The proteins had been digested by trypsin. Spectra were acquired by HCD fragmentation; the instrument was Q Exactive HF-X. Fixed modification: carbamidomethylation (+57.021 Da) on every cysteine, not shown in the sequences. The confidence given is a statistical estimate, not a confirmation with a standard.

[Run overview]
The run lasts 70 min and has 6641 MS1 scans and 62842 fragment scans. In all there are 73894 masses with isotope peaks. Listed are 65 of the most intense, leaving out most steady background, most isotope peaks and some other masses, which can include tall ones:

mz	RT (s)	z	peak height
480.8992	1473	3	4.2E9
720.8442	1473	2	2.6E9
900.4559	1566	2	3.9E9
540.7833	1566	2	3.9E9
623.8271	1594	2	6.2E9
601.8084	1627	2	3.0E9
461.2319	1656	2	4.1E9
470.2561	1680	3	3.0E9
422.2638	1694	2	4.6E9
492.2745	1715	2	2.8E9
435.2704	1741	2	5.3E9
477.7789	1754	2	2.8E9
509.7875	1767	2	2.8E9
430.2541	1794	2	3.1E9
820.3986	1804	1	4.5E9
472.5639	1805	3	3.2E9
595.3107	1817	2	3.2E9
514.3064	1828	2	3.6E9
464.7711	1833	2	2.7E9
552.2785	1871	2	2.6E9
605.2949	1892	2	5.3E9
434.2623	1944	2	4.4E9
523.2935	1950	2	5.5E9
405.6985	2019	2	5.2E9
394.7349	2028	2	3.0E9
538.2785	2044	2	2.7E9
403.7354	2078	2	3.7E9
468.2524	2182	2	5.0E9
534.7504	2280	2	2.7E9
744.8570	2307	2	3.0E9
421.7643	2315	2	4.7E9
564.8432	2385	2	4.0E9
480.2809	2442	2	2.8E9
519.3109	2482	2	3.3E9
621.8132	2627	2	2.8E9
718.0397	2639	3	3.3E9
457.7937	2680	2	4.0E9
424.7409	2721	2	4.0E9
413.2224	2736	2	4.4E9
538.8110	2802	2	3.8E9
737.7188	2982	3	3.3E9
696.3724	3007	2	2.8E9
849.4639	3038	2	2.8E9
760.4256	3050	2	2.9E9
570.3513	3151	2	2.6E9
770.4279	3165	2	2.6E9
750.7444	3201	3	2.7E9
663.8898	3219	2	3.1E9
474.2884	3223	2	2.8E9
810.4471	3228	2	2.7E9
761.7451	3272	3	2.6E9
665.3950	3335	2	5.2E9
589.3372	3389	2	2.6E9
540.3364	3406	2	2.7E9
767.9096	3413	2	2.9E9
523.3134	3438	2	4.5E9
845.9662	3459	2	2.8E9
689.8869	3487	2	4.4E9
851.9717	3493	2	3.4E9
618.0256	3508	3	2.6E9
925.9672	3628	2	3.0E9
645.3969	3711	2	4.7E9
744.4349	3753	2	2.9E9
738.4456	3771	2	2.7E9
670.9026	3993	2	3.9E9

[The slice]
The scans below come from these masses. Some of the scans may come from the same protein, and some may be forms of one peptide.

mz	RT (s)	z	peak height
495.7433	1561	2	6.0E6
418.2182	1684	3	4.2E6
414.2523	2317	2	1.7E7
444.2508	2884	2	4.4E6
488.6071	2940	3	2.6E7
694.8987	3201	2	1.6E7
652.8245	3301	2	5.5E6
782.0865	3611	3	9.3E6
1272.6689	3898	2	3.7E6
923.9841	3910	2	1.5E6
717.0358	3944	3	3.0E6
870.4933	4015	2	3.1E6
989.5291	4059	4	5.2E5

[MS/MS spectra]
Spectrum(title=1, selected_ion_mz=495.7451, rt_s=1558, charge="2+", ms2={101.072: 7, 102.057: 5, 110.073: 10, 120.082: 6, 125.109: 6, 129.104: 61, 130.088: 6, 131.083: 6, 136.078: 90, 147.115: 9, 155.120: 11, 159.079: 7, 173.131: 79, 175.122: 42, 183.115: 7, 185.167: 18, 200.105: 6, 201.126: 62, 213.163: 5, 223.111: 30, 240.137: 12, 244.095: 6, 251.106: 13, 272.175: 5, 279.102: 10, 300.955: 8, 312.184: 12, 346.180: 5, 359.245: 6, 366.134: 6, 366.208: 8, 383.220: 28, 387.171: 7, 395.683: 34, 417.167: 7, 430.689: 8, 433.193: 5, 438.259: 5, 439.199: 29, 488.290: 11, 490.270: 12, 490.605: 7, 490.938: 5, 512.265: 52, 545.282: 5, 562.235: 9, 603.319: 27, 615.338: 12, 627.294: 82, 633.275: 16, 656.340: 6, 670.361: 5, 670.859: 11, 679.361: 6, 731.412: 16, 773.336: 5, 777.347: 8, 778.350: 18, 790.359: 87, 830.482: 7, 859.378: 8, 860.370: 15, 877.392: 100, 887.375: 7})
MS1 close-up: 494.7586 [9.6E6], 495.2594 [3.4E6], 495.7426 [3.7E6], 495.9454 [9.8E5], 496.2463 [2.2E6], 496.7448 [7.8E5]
Best candidate: LSYDEAHR (prob. 90%)
Marked peaks: imm E (102.057), imm H (110.073), imm Y (136.078), a2 (173.131), y1 (175.122), b2-H2O (183.115), b2 (201.126), SY-CO internal (223.111), SY internal (251.106), YD internal (279.102), y2 (312.184), b3-H2O (346.180), SYD internal (366.134), y3 (383.220), y6-NH3^2 (387.171), y6^2 (395.683), y7-NH3^2 (430.689), y7^2 (439.199), y4 (512.265), y5 (627.294), y6-NH3 (773.336), y6 (790.359), y7-H2O (859.378), y7-NH3 (860.370), y7 (877.392)
Looks chimeric with: KQAQEAVKDEAIR (3+), giving y3 (359.245), y4 (488.290), y5 (603.319), y6 (731.412), y7 (830.482)

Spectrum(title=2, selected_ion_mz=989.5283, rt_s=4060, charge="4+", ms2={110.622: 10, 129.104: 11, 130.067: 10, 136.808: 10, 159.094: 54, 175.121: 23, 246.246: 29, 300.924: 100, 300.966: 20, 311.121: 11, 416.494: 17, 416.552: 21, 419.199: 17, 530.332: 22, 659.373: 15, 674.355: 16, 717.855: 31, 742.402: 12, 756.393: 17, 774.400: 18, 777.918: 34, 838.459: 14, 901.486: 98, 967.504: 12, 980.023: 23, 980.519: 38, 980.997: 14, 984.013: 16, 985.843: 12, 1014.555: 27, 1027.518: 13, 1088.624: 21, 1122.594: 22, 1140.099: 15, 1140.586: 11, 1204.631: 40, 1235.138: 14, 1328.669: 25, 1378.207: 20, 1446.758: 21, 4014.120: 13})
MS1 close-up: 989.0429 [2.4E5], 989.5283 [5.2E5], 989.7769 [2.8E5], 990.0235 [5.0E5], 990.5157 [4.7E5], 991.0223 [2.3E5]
Best candidate: GMLEQTKPTTFAELLQISGLSHGTDVWLGNAEELIR (prob. 90%)
Marked peaks: imm W (159.094), y1 (175.121), y4 (530.332), y5 (659.373), b13^2 (717.855), b14^2 (774.400), y8 (901.486), y18^2 (984.013), y9 (1014.555), y19^2 (1027.518), y22^2 (1204.631), b25^2 (1328.669), b26^2 (1378.207)

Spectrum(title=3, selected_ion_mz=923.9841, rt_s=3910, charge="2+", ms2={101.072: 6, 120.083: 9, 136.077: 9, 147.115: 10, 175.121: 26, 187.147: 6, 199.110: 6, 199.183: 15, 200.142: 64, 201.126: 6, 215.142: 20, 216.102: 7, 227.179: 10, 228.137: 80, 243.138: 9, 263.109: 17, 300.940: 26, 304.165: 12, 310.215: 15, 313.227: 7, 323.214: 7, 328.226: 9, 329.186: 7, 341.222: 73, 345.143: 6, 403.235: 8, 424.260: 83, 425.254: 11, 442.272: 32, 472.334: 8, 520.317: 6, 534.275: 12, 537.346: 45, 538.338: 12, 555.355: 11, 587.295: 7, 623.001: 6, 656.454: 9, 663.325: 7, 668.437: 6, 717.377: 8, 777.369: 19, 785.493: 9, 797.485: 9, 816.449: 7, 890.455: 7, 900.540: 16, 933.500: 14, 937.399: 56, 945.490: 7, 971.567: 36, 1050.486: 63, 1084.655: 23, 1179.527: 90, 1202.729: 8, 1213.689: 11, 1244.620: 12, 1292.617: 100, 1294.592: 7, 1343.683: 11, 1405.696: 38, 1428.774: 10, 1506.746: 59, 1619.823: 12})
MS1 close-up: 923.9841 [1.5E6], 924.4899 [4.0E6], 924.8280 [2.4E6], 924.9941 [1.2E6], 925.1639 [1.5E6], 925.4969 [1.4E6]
Best candidate: NLLTILEICNEMVER (prob. 99%)
Marked peaks: y1 (175.121), LT-CO internal (187.147), LL-CO internal (199.183), a2 (200.142), LT internal (215.142), LL internal (227.179), b2 (228.137), LE internal (243.138), y2 (304.165), LLT-H2O internal (310.215), a3 (313.227), b3-H2O (323.214), LLT internal (328.226), b3 (341.222), y3 (403.235), b4-H2O (424.260), b4 (442.272), y4 (534.275), b5-H2O (537.346), b5 (555.355), y5 (663.325), b6 (668.437), y6 (777.369), b7 (797.485), y7 (937.399), y8 (1050.486), y9 (1179.527), y10 (1292.617), y11 (1405.696), y12 (1506.746), y13 (1619.823)
Looks chimeric with: VRDFAQVEGNGAVSQEIADEALALLR (3+), giving y6 (656.454), b6 (717.377), y7 (785.493), b7 (816.449), b8 (945.490), y9 (971.567), y10 (1084.655), y11 (1213.689), b12 (1244.620), b13 (1343.683)

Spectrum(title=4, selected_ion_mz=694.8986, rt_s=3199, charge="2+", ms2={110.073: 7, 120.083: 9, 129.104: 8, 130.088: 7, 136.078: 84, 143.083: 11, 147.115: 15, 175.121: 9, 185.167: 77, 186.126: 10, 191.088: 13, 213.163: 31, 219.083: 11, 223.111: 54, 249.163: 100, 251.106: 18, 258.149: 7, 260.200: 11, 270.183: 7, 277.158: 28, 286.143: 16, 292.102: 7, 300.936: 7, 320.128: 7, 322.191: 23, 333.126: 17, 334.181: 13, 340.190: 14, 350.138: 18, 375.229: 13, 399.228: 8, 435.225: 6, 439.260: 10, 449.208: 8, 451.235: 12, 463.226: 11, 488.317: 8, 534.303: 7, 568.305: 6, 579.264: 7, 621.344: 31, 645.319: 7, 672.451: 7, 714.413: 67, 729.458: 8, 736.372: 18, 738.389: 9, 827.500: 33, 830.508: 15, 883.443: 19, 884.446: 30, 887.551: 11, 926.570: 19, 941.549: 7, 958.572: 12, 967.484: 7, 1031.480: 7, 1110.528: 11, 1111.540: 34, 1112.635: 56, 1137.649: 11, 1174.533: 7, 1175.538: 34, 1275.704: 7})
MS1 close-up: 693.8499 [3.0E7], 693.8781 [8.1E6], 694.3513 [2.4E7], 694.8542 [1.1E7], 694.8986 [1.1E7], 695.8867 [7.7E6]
Best candidate: LYGEVLPEIVEK (prob. 99%)
Marked peaks: y1-H2O (129.104), y1-NH3 (130.088), imm Y (136.078), y1 (147.115), a2 (249.163), y2-H2O (258.149), b2 (277.158), GEV internal (286.143), b3 (334.181), LPE internal (340.190), YGE internal (350.138), y3 (375.229), GEVL internal (399.228), EVLP internal (439.260), YGEV internal (449.208), b4 (463.226), y4 (488.317), PEIVE internal (568.305), y6 (714.413), y7 (827.500), y8 (926.570), y10 (1112.635), y11 (1275.704)
Looks chimeric with: VLGSM(ox)FDGIEFR (2+), giving y1 (175.121), b2 (213.163), b3 (270.183), y2 (322.191), y3 (451.235), y5 (621.344), y6 (736.372), y7 (883.443), y10 (1174.533)

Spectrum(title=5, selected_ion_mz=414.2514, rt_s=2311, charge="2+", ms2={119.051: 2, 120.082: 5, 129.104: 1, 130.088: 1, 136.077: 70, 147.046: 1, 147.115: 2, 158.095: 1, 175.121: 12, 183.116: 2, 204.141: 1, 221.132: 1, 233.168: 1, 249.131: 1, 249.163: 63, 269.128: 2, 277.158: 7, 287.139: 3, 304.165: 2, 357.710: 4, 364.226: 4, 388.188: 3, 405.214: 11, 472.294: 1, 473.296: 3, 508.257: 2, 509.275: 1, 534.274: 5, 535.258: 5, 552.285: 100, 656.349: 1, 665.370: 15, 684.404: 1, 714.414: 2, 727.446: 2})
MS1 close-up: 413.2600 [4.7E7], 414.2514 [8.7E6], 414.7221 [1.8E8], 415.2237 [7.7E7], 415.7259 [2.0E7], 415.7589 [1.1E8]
Best candidate: LPEIVEK (prob. 85%) / other (prob. 15%)
Marked peaks: y1-NH3 (130.088), y1 (147.115), y6^2 (357.710), y6 (714.414)

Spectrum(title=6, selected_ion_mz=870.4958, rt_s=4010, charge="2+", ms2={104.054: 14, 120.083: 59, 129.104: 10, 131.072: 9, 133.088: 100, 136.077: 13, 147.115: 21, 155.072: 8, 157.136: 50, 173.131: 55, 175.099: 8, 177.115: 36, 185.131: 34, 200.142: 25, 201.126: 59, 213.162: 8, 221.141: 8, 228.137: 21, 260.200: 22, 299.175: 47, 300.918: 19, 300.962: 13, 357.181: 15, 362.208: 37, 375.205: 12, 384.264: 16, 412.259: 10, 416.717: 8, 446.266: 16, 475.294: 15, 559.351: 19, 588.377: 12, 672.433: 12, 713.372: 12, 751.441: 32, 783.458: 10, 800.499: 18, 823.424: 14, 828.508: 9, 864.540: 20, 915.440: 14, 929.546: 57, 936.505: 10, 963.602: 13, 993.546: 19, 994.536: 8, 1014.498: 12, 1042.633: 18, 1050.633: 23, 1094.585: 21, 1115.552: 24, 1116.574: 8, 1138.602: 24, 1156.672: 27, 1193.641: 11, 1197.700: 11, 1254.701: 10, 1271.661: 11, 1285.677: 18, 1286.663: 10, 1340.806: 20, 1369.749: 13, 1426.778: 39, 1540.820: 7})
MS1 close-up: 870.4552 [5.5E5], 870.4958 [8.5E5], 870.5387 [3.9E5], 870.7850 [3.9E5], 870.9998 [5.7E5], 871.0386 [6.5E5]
Best candidate: SIIGN(deam)GFSVIYLISQK (prob. 98%)
Marked peaks: imm F (120.083), y1-H2O (129.104), imm Y (136.077), y1 (147.115), a2 (173.131), b2 (201.126), y3 (362.208), y4 (475.294), y5 (588.377), y6 (751.441), y7 (864.540), y8 (963.602), y9 (1050.633), y10 (1197.700), y12 (1369.749), y13 (1426.778)

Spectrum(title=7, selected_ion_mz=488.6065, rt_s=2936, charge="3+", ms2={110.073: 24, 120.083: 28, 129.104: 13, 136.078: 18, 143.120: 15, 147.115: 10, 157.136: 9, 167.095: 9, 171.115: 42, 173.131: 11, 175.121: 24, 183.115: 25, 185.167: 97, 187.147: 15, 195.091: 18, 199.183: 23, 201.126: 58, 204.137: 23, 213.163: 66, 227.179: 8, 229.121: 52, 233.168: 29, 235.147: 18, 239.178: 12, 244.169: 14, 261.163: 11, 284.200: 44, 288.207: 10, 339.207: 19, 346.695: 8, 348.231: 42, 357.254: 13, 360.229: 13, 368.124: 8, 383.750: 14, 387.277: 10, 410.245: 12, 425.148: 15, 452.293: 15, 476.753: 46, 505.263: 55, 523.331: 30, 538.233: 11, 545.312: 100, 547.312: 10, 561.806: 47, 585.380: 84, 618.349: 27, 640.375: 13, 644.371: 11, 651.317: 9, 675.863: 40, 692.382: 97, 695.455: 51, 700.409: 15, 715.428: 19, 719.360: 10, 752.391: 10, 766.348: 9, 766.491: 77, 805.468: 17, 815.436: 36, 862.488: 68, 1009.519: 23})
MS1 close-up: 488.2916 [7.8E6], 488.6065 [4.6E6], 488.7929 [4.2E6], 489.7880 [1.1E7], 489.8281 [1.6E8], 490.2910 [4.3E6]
Best candidate: LDILGHDDPTVIR (prob. 99%)
Marked peaks: imm H (110.073), y1 (175.121), a2 (201.126), b2 (229.121), ILG internal (284.200), y2 (288.207), HDD internal (368.124), y3 (387.277), GHDD internal (425.148), y8^2 (476.753), y9^2 (505.263), y10^2 (561.806), y5 (585.380), y11^2 (618.349), y12^2 (675.863), y6 (700.409), y7 (815.436), y9 (1009.519)

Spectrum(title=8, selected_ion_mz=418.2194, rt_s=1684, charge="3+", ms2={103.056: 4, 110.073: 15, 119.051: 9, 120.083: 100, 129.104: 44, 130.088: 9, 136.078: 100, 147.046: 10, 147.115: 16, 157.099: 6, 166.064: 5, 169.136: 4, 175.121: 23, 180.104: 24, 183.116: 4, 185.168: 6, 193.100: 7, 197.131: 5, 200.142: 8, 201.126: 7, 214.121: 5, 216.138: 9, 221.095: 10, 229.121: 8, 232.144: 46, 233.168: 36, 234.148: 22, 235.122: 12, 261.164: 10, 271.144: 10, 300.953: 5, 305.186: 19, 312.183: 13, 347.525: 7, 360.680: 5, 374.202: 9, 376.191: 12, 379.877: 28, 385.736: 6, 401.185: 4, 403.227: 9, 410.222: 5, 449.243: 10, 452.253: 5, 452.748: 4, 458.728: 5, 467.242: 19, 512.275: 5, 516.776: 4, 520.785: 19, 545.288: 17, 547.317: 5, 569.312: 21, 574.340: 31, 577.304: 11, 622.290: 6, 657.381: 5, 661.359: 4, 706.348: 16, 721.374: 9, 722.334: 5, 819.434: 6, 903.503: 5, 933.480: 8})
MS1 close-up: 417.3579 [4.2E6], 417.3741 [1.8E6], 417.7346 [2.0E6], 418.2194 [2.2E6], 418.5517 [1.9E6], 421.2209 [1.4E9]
Best candidate: YGVNLEQHHR (prob. 90%)
Marked peaks: imm H (110.073), imm Y (136.078), y1 (175.121), a2 (193.100), b2 (221.095), GVN internal (271.144), y2 (312.183), y6^2 (410.222), y3 (449.243), y7-NH3^2 (458.728), y7^2 (467.242), y8^2 (516.776), y9^2 (545.288), y4 (577.304), y5 (706.348), y6 (819.434), y7 (933.480)

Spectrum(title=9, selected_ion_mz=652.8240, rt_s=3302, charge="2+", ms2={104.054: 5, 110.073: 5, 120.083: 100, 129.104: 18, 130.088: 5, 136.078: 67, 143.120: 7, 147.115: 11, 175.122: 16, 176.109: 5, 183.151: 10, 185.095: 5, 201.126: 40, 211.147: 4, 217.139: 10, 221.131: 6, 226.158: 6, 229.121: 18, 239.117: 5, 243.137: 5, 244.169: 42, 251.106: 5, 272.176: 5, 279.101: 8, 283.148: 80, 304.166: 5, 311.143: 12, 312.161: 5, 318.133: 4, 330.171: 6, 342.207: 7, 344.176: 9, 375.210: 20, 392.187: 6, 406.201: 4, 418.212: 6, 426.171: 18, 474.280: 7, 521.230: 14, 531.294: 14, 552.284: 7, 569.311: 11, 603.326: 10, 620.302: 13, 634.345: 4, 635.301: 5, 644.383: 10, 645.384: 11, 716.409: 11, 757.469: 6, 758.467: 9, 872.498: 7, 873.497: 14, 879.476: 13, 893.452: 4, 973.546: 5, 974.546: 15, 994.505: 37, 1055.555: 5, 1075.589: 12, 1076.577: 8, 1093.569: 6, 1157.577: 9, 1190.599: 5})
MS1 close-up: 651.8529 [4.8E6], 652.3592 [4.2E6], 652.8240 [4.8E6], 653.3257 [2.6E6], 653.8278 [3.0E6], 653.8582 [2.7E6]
Best candidate: FYDYLEVMPK (prob. 99%)
Marked peaks: imm M (104.054), imm F (120.083), y1-H2O (129.104), y1-NH3 (130.088), imm Y (136.078), y1 (147.115), EV-CO internal (201.126), y2-H2O (226.158), EV internal (229.121), LE internal (243.137), y2 (244.169), YD-CO internal (251.106), YD internal (279.101), a2 (283.148), b2 (311.143), LEV internal (342.207), y3 (375.210), DYL internal (392.187), YLE internal (406.201), b3 (426.171), y4 (474.280), DYLE internal (521.230), y5 (603.326), y6 (716.409), y7 (879.476), y8 (994.505), y9 (1157.577)

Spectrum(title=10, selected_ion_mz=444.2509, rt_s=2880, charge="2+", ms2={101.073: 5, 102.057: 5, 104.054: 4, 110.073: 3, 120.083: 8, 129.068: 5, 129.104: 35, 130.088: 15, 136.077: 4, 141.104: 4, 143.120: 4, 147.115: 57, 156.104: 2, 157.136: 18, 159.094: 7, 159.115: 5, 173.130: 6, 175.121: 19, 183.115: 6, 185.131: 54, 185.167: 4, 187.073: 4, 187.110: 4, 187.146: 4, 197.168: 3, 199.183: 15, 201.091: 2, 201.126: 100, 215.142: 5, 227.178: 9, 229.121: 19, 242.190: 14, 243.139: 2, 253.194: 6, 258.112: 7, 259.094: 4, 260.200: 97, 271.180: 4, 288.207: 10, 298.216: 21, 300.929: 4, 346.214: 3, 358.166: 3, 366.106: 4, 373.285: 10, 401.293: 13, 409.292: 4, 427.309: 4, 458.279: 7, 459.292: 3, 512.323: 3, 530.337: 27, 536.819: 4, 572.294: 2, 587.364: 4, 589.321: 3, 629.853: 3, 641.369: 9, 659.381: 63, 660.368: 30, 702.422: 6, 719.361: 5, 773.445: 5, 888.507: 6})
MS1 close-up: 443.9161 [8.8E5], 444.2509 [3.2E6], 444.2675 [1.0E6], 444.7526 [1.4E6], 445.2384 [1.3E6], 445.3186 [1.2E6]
Best candidate: DLEEIIR (prob. 50%) / DLEEILR (prob. 50%)
I/L variants: identical fragment masses.
Marked peaks under the best match: imm E (102.057), y1 (175.121), a2 (201.126), b2 (229.121), y2-NH3 (271.180), y2 (288.207), b3 (358.166), y3 (401.293), y4-H2O (512.323), y4 (530.337), y5-H2O (641.369), y5 (659.381)

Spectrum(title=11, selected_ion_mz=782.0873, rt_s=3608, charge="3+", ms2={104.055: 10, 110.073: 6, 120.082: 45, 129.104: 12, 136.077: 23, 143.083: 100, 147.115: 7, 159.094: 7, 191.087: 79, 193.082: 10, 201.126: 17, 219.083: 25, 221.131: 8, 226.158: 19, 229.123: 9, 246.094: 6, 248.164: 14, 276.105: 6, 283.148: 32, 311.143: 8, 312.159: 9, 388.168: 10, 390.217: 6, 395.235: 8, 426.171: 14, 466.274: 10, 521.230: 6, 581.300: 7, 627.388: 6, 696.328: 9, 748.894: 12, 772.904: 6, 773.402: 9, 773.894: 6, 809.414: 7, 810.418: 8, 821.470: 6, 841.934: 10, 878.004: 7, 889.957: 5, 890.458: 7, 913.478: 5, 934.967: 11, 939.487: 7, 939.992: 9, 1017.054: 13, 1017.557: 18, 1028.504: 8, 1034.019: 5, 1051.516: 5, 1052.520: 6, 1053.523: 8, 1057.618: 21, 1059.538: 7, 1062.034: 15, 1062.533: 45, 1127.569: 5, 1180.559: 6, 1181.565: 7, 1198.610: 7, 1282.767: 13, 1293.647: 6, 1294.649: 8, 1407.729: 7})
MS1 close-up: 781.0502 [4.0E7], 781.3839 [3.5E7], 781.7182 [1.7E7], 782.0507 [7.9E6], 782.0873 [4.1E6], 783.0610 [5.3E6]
Best candidate: FYDYLEVMPKPVYAPLIER picked at isotope +1 (prob. 90%)
Marked peaks: imm M (104.055), imm F (120.082), imm Y (136.077), a2 (283.148), b2 (311.143), b3 (426.171), DYLE internal (521.230), y5 (627.388), y14^2 (821.470), y15^2 (878.004), y17^2 (1017.054), y17^2 13C (1017.557), y9 (1057.618), y11 (1282.767)

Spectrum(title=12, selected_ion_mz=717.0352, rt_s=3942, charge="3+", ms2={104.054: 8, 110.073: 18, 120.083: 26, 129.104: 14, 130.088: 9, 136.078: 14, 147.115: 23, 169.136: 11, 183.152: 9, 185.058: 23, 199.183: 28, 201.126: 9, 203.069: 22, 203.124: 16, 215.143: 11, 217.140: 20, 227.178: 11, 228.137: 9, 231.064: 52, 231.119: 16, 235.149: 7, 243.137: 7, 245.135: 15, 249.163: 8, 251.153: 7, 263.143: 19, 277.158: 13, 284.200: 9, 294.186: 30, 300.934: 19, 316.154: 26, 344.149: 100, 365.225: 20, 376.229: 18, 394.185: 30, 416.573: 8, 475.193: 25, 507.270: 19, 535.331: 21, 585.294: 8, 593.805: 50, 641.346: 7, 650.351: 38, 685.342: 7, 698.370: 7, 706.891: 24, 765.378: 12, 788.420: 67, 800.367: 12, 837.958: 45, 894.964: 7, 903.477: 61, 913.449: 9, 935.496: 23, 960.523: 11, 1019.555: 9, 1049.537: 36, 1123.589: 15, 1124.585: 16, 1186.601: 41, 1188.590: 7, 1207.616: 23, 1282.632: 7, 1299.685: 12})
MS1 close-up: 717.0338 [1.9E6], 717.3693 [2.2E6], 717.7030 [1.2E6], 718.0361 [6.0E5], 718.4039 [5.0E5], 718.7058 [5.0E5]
Best candidate: DDIMVYLIHNGLDDGLAFK (prob. 99%)
Marked peaks: imm M (104.054), imm H (110.073), imm F (120.083), y1-H2O (129.104), y1-NH3 (130.088), imm Y (136.078), y1 (147.115), LI-CO internal (199.183), a2 (203.069), MV-CO internal (203.124), IM-CO internal (217.140), LI internal (227.178), b2 (231.064), MV internal (231.119), VY-CO internal (235.149), IM internal (245.135), IH internal (251.153), VY internal (263.143), y2-NH3 (277.158), y2 (294.186), a3 (316.154), b3 (344.149), y3 (365.225), VYL internal (376.229), MVY internal (394.185), b4 (475.193), IMVY internal (507.270), y5 (535.331), y11-NH3^2 (585.294), y11^2 (593.805), y12-H2O^2 (641.346), y13-NH3^2 (698.370), y13^2 (706.891), y14^2 (788.420), y15^2 (837.958), y16-NH3^2 (894.964), y16^2 (903.477), y9 (935.496), y10 (1049.537), y11 (1186.601), y12 (1299.685)
Looks chimeric with: INVNLELTQPLLDFYEAR (3+), giving b2 (228.137), y5 (685.342), y6 (800.367), y7 (913.449), y9 (1123.589)

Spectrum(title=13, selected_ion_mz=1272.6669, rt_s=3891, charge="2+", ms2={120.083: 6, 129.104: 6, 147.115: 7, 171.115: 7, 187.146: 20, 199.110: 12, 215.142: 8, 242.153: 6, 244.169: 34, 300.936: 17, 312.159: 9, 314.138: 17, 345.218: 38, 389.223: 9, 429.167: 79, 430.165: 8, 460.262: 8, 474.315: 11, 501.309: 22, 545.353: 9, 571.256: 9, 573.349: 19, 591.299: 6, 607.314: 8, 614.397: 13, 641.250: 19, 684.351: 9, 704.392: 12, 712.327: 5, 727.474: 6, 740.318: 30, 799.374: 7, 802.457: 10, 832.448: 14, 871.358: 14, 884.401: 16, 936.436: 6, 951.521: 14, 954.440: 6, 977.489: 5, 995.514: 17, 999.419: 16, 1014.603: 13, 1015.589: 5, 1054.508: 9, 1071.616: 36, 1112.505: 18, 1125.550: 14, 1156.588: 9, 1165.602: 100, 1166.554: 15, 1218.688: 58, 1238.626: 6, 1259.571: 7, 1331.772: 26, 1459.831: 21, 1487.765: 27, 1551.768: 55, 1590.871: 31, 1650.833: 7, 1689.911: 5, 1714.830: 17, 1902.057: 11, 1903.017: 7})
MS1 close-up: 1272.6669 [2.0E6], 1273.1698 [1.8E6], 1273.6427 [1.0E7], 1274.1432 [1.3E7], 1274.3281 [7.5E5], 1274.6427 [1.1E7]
Best candidate: TIPTDDPDVMQIFGGTEILGVTPK (prob. 99%)
Marked peaks: imm F (120.083), y1-H2O (129.104), y1 (147.115), LG internal (171.115), a2 (187.146), PT internal (199.110), b2 (215.142), y2 (244.169), PDV internal (312.159), PTD internal (314.138), y3 (345.218), PTDD internal (429.167), y5 (501.309), y6 (614.397), PTDDPD internal (641.250), PDVMQI internal (684.351), y7 (727.474), b9-H2O (936.436), y18^2 (951.521), b9 (954.440), y10 (1014.603), y11 (1071.616), y22-H2O^2 (1156.588), y22^2 (1165.602), y12 (1218.688), y13 (1331.772), y14 (1459.831), y15 (1590.871), y18 (1902.057)
Looks chimeric with: AGLFLAMQYPSEIAGITNAEFM(ox)R (2+), giving b3 (242.153), b4 (389.223), b6 (573.349), b7 (704.392), b8 (832.448), y7 (884.401), b9 (995.514), y9 (1054.508), y10 (1125.550), y14 (1551.768), y15 (1714.830)

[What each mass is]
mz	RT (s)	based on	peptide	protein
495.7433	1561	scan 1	LSYDEAHR	polC
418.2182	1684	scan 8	YGVNLEQHHR	polC
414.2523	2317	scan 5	LPEIVEK	polC
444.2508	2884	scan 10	DLEEIIR (I or L uncertain)	polC
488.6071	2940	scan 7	LDILGHDDPTVIR	polC
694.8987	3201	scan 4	LYGEVLPEIVEK	polC
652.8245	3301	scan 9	FYDYLEVMPK	polC
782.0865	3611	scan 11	FYDYLEVMPKPVYAPLIER picked at isotope +1	polC
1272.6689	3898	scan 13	TIPTDDPDVMQIFGGTEILGVTPK	polC
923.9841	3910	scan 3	NLLTILEICNEMVER	polC
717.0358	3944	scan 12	DDIMVYLIHNGLDDGLAFK	polC
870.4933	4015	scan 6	SIIGN(deam)GFSVIYLISQK	polC
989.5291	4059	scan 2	GMLEQTKPTTFAELLQISGLSHGTDVWLGNAEELIR	polC

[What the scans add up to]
- Scans 1, 2, 3, 4, 5, 6, 7, 8, 9, 10, 11, 12 and 13: 13 peptides of DNA polymerase III PolC-type (polC, A0AAW9JNV0). These scans cover residues 564-573, 694-712, 720-726, 838-857, 865-880, 1099-1111, 1123-1146, 1167-1202, 1216-1234 and 1343-1357 of its 1449 residues.